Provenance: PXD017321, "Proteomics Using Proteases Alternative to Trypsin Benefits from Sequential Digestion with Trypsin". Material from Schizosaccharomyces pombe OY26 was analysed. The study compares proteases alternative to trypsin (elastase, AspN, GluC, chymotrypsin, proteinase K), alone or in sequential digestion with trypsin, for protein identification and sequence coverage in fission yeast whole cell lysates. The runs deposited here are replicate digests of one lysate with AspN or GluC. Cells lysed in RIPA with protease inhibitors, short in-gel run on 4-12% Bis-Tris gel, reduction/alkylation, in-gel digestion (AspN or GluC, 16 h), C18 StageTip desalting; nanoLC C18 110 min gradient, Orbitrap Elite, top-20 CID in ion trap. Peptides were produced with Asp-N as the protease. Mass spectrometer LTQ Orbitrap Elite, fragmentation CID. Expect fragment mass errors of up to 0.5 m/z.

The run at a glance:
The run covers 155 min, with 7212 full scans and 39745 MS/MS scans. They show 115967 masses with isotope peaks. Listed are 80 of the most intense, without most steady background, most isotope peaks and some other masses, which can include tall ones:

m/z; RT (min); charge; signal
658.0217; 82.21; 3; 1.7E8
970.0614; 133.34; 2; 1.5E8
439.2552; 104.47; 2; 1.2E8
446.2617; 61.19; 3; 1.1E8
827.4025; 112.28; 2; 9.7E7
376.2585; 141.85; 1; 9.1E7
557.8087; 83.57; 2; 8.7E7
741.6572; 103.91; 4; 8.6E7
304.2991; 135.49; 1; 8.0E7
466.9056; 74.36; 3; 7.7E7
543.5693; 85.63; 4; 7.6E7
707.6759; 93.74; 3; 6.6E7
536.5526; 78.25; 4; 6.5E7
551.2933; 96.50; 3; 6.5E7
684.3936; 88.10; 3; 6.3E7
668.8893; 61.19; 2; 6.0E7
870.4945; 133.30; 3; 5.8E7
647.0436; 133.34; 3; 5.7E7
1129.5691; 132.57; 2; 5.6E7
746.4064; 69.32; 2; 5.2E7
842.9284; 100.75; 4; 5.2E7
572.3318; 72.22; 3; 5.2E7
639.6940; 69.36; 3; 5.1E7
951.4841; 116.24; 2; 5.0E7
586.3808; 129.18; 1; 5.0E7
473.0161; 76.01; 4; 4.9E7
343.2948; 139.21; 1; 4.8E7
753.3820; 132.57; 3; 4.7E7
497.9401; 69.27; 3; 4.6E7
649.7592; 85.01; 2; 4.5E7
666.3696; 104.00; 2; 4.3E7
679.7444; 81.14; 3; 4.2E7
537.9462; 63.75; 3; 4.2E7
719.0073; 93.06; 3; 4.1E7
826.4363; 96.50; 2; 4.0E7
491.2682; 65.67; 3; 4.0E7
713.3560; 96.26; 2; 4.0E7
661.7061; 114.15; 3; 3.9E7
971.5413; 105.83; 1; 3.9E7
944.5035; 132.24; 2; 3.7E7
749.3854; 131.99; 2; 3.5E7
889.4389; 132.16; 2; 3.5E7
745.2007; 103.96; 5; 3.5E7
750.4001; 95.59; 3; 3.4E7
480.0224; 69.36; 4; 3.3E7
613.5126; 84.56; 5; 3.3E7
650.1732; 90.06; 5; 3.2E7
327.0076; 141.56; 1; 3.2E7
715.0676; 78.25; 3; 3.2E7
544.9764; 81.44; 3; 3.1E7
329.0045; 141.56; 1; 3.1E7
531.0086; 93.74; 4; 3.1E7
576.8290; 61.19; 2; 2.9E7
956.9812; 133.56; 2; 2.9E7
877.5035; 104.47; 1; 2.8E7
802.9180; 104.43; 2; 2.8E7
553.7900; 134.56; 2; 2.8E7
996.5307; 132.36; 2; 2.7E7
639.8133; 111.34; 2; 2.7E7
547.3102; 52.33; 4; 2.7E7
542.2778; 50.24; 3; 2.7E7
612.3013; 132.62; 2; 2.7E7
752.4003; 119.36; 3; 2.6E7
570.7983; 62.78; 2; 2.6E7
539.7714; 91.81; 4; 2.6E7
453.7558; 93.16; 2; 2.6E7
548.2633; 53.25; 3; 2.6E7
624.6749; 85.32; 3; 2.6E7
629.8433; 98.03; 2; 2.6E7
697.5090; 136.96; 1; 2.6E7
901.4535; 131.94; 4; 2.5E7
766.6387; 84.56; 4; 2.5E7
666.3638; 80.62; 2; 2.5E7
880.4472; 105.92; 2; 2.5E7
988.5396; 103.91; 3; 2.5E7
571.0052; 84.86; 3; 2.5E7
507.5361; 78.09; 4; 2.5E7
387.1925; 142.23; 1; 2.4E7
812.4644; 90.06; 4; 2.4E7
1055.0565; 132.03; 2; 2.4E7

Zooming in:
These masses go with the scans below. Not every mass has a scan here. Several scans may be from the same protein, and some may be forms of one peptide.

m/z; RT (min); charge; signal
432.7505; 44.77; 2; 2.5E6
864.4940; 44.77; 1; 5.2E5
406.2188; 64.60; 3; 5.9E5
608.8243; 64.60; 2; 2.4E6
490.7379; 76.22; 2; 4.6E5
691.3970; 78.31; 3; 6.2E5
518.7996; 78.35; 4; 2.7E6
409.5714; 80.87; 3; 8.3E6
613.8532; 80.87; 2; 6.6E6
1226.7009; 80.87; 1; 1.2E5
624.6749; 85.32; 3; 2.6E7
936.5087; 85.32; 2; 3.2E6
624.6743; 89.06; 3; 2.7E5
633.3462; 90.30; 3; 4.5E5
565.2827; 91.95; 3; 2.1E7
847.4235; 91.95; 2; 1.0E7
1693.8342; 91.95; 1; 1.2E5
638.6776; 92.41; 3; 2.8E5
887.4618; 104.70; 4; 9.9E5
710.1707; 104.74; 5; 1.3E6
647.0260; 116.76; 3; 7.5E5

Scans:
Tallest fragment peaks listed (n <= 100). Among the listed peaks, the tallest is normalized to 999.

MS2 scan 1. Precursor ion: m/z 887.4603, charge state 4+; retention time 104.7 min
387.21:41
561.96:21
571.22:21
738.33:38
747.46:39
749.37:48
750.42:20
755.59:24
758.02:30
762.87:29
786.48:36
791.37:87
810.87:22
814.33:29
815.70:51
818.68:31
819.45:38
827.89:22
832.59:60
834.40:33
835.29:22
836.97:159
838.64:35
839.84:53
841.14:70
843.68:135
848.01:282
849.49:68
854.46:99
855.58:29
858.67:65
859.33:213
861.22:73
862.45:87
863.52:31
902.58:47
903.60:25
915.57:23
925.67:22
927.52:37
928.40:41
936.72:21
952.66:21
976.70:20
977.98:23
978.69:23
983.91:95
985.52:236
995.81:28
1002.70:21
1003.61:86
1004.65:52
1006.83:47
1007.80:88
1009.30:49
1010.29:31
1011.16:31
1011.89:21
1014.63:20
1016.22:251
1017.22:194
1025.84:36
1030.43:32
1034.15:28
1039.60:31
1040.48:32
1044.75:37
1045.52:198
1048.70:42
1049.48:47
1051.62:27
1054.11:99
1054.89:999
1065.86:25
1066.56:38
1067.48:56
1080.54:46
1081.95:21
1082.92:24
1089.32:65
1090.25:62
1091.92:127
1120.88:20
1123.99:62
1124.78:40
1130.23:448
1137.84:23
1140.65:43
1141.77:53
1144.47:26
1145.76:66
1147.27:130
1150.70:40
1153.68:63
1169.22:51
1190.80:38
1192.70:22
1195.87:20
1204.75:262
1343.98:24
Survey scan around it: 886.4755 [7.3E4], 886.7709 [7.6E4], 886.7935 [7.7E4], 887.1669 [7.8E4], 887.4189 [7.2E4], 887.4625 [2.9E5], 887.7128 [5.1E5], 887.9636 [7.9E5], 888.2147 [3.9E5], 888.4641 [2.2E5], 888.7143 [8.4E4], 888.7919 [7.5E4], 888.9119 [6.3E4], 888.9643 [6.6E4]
Shortlist:
1. DGYRSAVLPANLLQAQRDYFGAHTFRVLPEAA, 99%
Peak labels: y4+ = 387.21 | y7+ = 755.59 | y8+ = 902.58 | y9+ = 1003.61 | y10+ = 1140.65 | b7+ = 749.37 | b8+ = 862.45 | b10+ = 1030.43 | b26+++ = 983.91 | y18-H2O++ = 1016.22 | b7+ 13C = 750.42 | b8+ 13C = 863.52 | y8+ 13C = 903.60 | y9+ 13C = 1004.65

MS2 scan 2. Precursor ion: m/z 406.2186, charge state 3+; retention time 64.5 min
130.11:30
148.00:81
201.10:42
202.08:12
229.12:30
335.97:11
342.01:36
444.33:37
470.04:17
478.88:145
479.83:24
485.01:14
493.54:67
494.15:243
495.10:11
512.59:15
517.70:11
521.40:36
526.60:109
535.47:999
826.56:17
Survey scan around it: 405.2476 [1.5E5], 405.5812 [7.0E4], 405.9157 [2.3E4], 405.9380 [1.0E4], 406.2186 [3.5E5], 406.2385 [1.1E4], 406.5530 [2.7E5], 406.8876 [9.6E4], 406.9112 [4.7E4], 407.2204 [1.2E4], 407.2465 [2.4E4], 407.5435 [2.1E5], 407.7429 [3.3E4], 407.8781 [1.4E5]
Shortlist:
1. DKKQLIDDLE, 60%
Peak labels: y1+ = 148.00 | b8++ = 478.88 | b9++ = 535.47 | y1-H2O+ = 130.11 | b9-H2O++ = 526.60

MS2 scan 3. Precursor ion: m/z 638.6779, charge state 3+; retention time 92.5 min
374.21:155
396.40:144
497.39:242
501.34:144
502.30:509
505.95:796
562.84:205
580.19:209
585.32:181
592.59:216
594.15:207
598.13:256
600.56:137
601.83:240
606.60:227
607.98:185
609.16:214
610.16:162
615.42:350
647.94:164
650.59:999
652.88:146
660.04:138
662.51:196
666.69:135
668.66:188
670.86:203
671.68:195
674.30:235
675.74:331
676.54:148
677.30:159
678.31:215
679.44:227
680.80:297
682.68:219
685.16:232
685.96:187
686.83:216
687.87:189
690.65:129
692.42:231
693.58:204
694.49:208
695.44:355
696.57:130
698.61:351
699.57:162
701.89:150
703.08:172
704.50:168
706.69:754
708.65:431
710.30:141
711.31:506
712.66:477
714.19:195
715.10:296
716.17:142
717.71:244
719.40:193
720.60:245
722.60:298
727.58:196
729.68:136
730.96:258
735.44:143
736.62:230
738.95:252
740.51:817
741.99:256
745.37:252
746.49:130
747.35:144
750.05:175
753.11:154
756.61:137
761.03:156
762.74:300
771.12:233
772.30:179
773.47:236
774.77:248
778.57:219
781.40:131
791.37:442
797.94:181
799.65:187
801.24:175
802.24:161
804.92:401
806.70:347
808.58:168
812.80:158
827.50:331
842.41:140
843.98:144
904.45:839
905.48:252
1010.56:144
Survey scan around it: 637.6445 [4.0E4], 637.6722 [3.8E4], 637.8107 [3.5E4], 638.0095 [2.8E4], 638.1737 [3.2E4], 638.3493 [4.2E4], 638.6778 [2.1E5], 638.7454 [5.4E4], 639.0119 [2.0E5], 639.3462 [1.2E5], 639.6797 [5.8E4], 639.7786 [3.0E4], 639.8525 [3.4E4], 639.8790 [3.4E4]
Shortlist:
1. [Acetyl]-DGYRSAVLPANLLQAQR, 60%
Peak labels: y3+ = 374.21 | y4+ = 502.30 | y5+ = 615.42 | y7+ = 842.41 | y9+ = 1010.56 | y9++ = 505.95 | b6+ = 692.42 | b7+ = 791.37 | b8+ = 904.45 | b9++ = 501.34 | b12++ = 650.59 | b14++ = 771.12 | b15++ = 806.70 | b8+ 13C = 905.48

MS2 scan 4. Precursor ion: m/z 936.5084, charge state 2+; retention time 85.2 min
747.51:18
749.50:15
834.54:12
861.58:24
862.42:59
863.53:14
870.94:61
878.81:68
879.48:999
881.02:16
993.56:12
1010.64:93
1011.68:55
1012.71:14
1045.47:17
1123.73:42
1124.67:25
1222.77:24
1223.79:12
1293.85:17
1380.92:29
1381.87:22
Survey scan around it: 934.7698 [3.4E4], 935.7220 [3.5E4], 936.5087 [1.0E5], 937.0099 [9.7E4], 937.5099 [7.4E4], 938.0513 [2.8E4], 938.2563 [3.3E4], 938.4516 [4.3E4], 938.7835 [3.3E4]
Shortlist:
1. DGYRSAVLPANLLQAQR, 90%
Peak labels: y9+ = 1010.64 | y10+ = 1123.73 | y11+ = 1222.77 | y13+ = 1380.92 | y16++ = 879.48 | b8+ = 862.42 | b8+ 13C = 863.53 | y9+ 13C = 1011.68 | y10+ 13C = 1124.67 | y11+ 13C = 1223.79 | y13+ 13C = 1381.87

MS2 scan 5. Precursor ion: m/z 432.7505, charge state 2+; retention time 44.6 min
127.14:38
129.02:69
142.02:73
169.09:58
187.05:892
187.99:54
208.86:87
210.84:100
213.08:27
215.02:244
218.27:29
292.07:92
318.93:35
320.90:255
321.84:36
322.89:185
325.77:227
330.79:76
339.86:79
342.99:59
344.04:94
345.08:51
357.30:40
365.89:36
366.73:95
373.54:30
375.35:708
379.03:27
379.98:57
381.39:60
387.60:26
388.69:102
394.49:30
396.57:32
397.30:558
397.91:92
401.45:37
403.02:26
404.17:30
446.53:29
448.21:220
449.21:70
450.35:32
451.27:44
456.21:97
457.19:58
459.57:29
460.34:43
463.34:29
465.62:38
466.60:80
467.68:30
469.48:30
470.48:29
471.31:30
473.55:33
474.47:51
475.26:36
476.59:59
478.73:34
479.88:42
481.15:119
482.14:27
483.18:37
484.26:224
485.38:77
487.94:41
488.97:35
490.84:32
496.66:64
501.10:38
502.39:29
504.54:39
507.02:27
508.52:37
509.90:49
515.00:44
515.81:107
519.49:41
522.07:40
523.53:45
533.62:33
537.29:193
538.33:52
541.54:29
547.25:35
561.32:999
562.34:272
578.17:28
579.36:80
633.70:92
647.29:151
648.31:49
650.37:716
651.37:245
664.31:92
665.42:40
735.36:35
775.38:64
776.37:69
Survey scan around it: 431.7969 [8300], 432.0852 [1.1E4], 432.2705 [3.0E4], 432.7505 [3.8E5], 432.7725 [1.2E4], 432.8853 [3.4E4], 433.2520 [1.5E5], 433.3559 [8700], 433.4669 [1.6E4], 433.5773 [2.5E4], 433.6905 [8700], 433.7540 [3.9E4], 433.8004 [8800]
Shortlist:
1. DVLRYKA, 99%
Peak labels: y4+ = 537.29 | y5+ = 650.37 | y5++ = 325.77 | y6++ = 375.35 | b2+ = 215.02 | b4+ = 484.26 | b5+ = 647.29 | b6+ = 775.38 | a2+ = 187.05 | b4+ 13C = 485.38 | y4+ 13C = 538.33 | b5+ 13C = 648.31 | y5+ 13C = 651.37

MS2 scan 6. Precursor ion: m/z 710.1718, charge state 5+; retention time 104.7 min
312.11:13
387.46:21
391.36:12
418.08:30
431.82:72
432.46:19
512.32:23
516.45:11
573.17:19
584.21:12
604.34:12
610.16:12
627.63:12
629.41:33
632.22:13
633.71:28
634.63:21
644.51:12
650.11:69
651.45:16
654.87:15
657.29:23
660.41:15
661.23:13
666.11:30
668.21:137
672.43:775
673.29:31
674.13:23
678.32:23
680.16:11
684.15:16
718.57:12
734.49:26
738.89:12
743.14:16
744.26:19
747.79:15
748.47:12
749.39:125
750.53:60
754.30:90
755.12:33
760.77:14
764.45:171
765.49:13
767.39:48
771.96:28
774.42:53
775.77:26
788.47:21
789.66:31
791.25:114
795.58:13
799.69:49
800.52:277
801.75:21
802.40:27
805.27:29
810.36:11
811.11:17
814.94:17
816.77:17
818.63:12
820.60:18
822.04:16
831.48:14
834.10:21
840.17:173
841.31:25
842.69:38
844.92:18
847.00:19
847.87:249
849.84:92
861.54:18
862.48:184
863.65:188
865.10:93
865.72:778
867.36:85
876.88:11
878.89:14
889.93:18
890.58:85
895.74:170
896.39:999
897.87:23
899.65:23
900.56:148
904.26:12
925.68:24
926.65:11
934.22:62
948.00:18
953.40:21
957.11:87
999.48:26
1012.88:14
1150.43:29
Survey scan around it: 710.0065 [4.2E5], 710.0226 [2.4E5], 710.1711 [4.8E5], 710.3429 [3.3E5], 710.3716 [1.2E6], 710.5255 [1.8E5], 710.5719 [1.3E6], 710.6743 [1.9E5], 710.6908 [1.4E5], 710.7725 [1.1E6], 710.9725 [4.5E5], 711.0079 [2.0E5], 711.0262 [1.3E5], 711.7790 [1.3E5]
Shortlist:
1. DGYRSAVLPANLLQAQRDYFGAHTFRVLPEAA, 90%
Peak labels: y15++ = 847.87 | y20+++ = 764.45 | y22+++ = 840.17 | y23+++ = 863.65 | b7+ = 749.39 | b8+ = 862.48 | b8++ = 431.82 | b12++ = 629.41 | b16++ = 849.84 | b7+ 13C = 750.53

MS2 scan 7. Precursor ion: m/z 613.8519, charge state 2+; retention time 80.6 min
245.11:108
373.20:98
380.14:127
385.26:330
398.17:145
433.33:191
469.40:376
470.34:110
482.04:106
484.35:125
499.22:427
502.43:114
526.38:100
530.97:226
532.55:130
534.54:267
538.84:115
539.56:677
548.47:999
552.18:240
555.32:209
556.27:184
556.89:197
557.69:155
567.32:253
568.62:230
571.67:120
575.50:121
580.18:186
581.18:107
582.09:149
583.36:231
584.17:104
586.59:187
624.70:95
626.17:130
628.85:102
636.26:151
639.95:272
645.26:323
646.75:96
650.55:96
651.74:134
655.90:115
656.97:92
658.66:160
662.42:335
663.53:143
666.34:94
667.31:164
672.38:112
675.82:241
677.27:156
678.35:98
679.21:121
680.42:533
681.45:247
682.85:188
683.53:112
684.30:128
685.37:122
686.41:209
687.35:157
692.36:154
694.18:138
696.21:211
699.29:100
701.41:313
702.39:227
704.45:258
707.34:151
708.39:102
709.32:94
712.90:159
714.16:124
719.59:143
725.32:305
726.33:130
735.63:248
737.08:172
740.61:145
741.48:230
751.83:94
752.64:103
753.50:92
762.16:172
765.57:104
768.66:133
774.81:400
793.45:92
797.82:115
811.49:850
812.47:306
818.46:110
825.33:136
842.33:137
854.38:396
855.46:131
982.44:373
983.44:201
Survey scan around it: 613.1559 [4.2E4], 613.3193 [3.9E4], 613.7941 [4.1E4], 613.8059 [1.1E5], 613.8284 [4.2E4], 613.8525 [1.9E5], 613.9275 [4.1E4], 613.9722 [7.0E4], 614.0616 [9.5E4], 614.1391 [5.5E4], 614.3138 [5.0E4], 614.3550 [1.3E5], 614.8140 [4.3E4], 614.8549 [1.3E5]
Shortlist:
1. DDGKPLVEKIL, 99%
Peak labels: y2+ = 245.11 | y3+ = 373.20 | y4+ = 502.43 | y7+ = 811.49 | y9++ = 499.22 | b6+ = 626.17 | b7+ = 725.32 | b8+ = 854.38 | b9+ = 982.44 | b10++ = 548.47 | b4-H2O+ = 398.17 | b7-H2O+ = 707.34 | b7+ 13C = 726.33 | y7+ 13C = 812.47 | b8+ 13C = 855.46 | b9+ 13C = 983.44

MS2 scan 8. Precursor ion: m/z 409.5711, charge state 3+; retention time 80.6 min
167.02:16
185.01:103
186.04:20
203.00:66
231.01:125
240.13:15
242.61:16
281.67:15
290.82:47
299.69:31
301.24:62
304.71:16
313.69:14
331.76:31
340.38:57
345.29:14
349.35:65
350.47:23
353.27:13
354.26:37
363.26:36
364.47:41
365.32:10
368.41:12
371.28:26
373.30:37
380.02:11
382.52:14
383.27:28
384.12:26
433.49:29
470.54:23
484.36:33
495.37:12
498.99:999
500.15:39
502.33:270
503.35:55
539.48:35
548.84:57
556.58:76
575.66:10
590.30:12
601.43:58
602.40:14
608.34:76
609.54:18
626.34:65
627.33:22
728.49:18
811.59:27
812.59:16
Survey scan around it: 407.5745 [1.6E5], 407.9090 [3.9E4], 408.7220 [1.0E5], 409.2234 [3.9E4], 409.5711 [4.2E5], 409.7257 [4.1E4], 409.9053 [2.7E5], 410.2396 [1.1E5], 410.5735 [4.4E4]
Same neutral mass as scan 7, in a different charge state and at about the same time. Shared peaks include that scan's b6+, y3+, y4+, y7+ and y9++.
Shortlist:
1. DDGKPLVEKIL, 99%
Peak labels: y3+ = 373.30 | y4+ = 502.33 | y5+ = 601.43 | y5++ = 301.24 | y7+ = 811.59 | y8++ = 470.54 | y9++ = 498.99 | y10++ = 556.58 | b2+ = 231.01 | b6+ = 626.34 | b7++ = 363.26 | y4-H2O+ = 484.36 | b6-H2O+ = 608.34 | a2+ = 203.00 | y4+ 13C = 503.35 | y5+ 13C = 602.40 | b6+ 13C = 627.33 | y7+ 13C = 812.59

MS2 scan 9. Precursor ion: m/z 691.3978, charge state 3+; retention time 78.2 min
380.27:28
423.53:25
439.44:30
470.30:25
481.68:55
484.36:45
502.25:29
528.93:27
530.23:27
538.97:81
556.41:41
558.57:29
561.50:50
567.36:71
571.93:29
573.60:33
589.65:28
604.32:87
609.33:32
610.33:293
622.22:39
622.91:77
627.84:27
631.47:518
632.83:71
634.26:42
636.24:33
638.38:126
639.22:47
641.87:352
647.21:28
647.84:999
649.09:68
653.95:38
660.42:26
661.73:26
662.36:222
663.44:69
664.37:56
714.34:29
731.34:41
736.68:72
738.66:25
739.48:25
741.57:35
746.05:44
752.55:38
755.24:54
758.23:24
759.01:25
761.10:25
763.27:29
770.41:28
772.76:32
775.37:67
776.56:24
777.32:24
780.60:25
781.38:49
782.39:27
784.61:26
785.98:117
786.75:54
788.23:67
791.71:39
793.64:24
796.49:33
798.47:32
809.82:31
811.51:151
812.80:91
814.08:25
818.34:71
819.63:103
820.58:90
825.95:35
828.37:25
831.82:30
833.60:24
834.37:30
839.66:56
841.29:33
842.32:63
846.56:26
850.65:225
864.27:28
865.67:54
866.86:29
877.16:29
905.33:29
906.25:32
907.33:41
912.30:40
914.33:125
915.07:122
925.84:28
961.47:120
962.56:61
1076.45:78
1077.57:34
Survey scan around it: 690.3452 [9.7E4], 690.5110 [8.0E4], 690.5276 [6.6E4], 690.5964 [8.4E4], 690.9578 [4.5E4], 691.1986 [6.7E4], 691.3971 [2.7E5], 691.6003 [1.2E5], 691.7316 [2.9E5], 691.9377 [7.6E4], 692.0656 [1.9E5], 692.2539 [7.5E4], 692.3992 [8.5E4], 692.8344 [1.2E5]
Against scan 8, this peptide measures about 845.48 Da heavier. Shared peaks include scan 8's y4+ and y7+. Moved by the same mass: scan 8's b2+ to 1076.45 (b9+ here).
Shortlist:
1. DVLRYKADDGKPLVEKIL, 99%
Peak labels: y4+ = 502.25 | y7+ = 811.51 | b6+ = 775.37 | b8+ = 961.47 | b9+ = 1076.45 | b9++ = 538.97 | b11++ = 631.47 | b15++ = 850.65 | b16++ = 914.33 | b16+++ = 610.33 | b17+++ = 647.84 | b17-H2O+++ = 641.87 | b14++ or y14-H2O++ = 785.98 | b6+ 13C = 776.56 | b8+ 13C = 962.56 | b9+ 13C = 1077.57

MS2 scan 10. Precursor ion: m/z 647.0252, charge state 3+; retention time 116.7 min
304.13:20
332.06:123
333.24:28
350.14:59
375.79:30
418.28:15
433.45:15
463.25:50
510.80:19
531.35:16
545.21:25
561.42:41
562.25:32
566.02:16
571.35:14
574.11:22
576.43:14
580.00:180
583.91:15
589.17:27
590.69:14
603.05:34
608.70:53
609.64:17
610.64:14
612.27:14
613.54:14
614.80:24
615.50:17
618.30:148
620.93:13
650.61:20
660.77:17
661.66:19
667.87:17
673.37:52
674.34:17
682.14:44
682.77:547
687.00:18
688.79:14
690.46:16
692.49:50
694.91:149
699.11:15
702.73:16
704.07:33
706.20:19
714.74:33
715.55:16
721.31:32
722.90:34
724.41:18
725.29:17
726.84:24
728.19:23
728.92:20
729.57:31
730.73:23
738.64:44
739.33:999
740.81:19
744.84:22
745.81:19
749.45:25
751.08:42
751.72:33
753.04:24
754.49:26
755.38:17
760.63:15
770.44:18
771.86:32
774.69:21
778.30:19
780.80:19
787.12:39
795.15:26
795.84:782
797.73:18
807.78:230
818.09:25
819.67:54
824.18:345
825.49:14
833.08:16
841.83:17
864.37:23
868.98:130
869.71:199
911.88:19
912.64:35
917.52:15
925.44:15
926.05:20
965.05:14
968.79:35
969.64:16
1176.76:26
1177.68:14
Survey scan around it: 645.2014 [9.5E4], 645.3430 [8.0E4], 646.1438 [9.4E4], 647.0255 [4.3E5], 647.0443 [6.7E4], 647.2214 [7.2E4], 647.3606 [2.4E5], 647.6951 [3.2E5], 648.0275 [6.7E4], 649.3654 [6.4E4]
Shortlist:
1. DSFLIEITRDVLRYKA, 90%
Peak labels: y6+ = 749.45 | y7+ = 864.37 | y9++ = 561.42 | y10++ = 618.30 | y11++ = 682.77 | y12++ = 739.33 | y13++ = 795.84 | y14++ = 868.98 | y14+++ = 580.00 | y15++ = 912.64 | b3+ = 350.14 | b4+ = 463.25 | b3-H2O+ = 332.06

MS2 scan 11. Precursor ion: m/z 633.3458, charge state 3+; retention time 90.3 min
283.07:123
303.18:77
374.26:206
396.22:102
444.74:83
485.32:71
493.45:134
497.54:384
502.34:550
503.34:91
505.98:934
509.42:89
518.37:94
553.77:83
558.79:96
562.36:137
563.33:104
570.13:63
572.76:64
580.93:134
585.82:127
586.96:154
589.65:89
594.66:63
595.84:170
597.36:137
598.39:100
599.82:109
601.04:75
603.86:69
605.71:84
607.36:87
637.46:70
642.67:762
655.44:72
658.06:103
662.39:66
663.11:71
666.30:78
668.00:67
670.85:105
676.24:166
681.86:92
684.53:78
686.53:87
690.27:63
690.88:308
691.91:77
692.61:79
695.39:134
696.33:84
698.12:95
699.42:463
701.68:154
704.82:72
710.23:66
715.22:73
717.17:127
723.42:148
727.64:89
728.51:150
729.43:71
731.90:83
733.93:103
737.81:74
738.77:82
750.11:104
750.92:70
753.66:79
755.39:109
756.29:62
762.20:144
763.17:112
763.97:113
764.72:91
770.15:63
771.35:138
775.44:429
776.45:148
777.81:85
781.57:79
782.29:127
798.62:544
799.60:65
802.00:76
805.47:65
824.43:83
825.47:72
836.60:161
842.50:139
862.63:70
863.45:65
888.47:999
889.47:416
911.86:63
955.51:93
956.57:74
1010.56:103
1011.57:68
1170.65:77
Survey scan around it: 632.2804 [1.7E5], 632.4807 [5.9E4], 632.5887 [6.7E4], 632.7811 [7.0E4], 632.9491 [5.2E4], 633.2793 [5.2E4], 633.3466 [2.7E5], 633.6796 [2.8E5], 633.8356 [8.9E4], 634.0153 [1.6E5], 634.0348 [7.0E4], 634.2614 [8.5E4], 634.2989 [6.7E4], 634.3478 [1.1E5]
Shortlist: unidentified

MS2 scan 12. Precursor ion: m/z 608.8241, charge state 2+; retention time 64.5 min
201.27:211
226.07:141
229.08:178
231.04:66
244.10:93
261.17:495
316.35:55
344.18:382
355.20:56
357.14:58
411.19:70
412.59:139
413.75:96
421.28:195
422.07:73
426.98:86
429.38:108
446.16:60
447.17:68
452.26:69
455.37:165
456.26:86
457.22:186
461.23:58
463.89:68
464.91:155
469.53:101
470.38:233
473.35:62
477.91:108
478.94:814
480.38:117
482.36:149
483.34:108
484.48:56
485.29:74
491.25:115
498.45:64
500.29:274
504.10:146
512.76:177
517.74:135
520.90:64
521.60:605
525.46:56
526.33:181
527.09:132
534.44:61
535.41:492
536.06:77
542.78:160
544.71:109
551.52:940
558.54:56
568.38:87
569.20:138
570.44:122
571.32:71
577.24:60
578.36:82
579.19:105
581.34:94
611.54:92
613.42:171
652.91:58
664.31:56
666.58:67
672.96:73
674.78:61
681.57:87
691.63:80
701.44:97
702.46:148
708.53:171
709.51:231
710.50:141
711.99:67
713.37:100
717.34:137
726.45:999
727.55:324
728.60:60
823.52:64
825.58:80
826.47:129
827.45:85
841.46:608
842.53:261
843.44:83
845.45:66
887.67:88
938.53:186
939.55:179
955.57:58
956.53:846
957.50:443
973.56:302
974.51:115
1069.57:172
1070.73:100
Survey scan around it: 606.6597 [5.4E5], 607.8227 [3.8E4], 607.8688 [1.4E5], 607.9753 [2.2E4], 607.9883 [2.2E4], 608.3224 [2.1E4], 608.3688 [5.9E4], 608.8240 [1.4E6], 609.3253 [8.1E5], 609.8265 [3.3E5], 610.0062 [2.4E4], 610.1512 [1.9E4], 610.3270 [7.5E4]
Shortlist:
1. DKKQLIDDLE, 99%
Peak labels: y2+ = 261.17 | y4+ = 491.25 | y6+ = 717.34 | y7+ = 845.45 | y8+ = 973.56 | y9++ = 551.52 | b2+ = 244.10 | b4+ = 500.29 | b5+ = 613.42 | b6+ = 726.45 | b7+ = 841.46 | b8+ = 956.53 | b8++ = 478.94 | b9+ = 1069.57 | b9++ = 535.41 | y8-H2O+ = 955.57 | b2-H2O+ = 226.07 | b3-NH3+ = 355.20 | b4-H2O+ = 482.36 | b6-H2O+ = 708.53 | b7-H2O+ = 823.52 | b8-H2O+ = 938.53 | a3+ = 344.18 | b6+ 13C = 727.55 | b7+ 13C = 842.53 | b8+ 13C = 957.50 | y8+ 13C = 974.51 | b9+ 13C = 1070.73

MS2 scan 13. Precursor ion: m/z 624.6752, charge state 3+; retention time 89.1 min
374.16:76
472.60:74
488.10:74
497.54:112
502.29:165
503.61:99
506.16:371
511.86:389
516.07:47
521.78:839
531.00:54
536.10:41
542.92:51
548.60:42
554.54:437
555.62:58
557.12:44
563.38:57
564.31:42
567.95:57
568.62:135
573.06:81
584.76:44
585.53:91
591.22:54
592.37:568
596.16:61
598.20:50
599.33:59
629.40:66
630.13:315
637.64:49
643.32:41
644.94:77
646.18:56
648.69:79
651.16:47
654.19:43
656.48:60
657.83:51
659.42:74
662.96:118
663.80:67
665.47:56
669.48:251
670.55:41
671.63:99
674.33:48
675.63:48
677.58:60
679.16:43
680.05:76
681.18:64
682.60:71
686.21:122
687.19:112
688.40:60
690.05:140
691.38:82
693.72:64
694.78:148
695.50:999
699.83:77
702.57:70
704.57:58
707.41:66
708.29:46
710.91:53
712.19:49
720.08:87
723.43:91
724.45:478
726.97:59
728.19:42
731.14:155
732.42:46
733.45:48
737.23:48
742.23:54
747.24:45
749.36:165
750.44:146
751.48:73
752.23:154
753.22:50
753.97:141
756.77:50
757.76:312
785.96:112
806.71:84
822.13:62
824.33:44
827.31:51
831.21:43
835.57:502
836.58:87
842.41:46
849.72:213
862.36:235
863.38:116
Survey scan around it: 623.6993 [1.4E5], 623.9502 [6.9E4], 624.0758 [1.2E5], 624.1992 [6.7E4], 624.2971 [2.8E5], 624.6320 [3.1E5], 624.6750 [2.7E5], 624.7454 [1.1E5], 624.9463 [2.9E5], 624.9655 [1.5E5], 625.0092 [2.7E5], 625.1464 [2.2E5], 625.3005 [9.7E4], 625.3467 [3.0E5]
Against scan 6, the neutral mass is about 1674.82 Da lighter. The peaks in common include that scan's b7+, b8+ and b16++.
Shortlist:
1. DGYRSAVLPANLLQAQR, 90%
Peak labels: y3+ = 374.16 | y4+ = 502.29 | y9++ = 506.16 | y13++ = 691.38 | b7+ = 749.36 | b8+ = 862.36 | b11++ = 573.06 | b13++ = 686.21 | b16++ = 849.72 | b8+ 13C = 863.38

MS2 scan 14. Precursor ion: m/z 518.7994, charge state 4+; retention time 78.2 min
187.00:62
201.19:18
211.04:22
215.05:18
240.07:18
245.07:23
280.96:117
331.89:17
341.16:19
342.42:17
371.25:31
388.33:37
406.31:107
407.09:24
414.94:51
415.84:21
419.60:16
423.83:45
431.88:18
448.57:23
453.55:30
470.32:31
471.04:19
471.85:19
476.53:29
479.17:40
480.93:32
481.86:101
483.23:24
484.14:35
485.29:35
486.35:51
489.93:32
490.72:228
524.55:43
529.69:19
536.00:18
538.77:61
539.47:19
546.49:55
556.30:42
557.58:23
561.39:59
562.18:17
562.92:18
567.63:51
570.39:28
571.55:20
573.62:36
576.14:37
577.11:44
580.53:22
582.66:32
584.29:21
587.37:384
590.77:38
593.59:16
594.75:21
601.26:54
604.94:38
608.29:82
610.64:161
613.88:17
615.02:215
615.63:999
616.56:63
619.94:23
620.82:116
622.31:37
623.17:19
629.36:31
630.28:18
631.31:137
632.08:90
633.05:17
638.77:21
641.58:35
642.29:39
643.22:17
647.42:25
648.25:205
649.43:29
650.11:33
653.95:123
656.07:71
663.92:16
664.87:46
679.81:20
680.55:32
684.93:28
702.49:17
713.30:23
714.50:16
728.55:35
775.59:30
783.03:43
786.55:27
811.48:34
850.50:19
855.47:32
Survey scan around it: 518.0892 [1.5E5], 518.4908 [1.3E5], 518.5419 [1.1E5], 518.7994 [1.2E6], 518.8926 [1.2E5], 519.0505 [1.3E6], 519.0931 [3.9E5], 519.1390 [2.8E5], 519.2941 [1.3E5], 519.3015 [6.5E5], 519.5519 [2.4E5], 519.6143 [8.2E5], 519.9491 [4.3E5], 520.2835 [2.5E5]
Same neutral mass as scan 9, at another charge and at about the same time. The peaks in common include that scan's b6+, b11++ and y7+.
Shortlist:
1. DVLRYKADDGKPLVEKIL, 99%
Peak labels: y7+ = 811.48 | y7++ = 406.31 | b5+ = 647.42 | b6+ = 775.59 | b11++ = 631.31

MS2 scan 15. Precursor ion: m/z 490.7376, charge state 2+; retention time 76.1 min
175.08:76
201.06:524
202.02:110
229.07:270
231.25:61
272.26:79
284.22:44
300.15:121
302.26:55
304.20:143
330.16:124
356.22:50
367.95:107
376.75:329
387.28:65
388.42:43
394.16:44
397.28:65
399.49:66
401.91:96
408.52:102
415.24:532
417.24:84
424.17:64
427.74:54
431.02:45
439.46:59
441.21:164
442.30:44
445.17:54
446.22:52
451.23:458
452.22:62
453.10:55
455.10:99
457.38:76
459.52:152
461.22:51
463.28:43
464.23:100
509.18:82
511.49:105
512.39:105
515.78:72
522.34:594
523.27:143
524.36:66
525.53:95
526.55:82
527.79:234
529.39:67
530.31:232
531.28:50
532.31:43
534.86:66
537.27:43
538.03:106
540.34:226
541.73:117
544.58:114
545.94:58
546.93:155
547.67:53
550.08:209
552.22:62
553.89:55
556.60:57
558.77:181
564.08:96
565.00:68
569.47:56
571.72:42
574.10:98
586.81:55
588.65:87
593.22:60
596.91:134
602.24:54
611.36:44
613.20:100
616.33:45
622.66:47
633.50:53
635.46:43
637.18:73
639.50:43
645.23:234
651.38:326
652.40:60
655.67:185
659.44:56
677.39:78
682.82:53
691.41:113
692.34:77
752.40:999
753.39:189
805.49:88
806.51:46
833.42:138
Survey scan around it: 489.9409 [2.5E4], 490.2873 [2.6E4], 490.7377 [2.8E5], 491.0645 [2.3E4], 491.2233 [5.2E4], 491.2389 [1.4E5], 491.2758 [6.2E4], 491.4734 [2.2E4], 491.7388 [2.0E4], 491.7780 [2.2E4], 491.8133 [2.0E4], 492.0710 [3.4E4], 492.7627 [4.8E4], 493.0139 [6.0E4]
Shortlist:
1. DITEAFRE, 99%
Peak labels: y2+ = 304.20 | y3+ = 451.23 | y4+ = 522.34 | y5+ = 651.38 | y6+ = 752.40 | y6++ = 376.75 | b2+ = 229.07 | b3+ = 330.16 | b5+ = 530.31 | b6+ = 677.39 | b7+ = 833.42 | b4-H2O+ = 441.21 | b6-H2O+ = 659.44 | a2+ = 201.06 | a3+ = 302.26 | a7+ = 805.49 | b4-H2O+ 13C = 442.30 | y3+ 13C = 452.22 | y4+ 13C = 523.27 | b5+ 13C = 531.28 | y5+ 13C = 652.40 | y6+ 13C = 753.39

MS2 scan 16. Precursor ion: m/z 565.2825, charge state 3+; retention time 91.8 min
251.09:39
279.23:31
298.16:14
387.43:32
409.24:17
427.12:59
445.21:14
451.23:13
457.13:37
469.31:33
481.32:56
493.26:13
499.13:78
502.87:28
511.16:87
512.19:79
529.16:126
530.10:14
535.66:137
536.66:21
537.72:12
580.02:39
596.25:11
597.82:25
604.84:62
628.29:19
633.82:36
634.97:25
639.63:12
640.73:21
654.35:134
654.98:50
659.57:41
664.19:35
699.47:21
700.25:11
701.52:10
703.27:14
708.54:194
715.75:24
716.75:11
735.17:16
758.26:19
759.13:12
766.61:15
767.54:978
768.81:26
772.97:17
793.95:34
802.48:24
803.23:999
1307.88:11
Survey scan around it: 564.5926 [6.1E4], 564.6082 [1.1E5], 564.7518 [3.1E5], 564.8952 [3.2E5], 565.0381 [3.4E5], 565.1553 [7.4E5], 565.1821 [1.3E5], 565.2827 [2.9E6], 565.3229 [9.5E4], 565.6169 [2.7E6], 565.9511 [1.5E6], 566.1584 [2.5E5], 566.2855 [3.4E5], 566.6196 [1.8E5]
Shortlist:
1. DYFGAHTFRVLPEAA, 99%
Peak labels: y13++ = 708.54 | b2+ = 279.23 | b11++ = 654.35 | b13++ = 767.54 | b14++ = 803.23 | b14+++ = 535.66 | y13-H2O++ = 699.47 | b14-H2O++ = 793.95 | a2+ = 251.09

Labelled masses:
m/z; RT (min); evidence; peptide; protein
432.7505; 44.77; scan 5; DVLRYKA; SPBC660.16
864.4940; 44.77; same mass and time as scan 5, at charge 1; DVLRYKA; SPBC660.16
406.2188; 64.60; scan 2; DKKQLIDDLE (uncertain); SPBC660.16, if the peptide is right
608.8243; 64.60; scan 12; DKKQLIDDLE; SPBC660.16
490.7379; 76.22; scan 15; DITEAFRE; SPBC660.16
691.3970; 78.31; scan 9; DVLRYKADDGKPLVEKIL; SPBC660.16
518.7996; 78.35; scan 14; DVLRYKADDGKPLVEKIL; SPBC660.16
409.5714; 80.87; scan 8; DDGKPLVEKIL; SPBC660.16
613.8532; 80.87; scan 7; DDGKPLVEKIL; SPBC660.16
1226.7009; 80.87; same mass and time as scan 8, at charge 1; DDGKPLVEKIL; SPBC660.16
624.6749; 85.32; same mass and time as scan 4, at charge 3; DGYRSAVLPANLLQAQR; SPBC660.16
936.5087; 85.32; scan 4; DGYRSAVLPANLLQAQR; SPBC660.16
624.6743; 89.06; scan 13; DGYRSAVLPANLLQAQR; SPBC660.16
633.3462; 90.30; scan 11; unlabelled; -
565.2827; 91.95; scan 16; DYFGAHTFRVLPEAA; SPBC660.16
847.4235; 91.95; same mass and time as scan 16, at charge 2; DYFGAHTFRVLPEAA; SPBC660.16
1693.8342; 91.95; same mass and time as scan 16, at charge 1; DYFGAHTFRVLPEAA; SPBC660.16
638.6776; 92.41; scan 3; [Acetyl]-DGYRSAVLPANLLQAQR (uncertain); SPBC660.16, if the peptide is right
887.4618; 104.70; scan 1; DGYRSAVLPANLLQAQRDYFGAHTFRVLPEAA; SPBC660.16
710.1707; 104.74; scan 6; DGYRSAVLPANLLQAQRDYFGAHTFRVLPEAA; SPBC660.16
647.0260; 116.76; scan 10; DSFLIEITRDVLRYKA; SPBC660.16

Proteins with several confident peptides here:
- Scans 1, 4, 5, 6, 7, 8, 9, 10, 12, 13, 14, 15 and 16: 9 peptides of 6-phosphogluconate dehydrogenase, decarboxylating (SPBC660.16, P78812). These scans cover residues 232-258, 317-326, 377-384 and 433-464 of its 492 residues. Scans 2 and 3 may belong here too.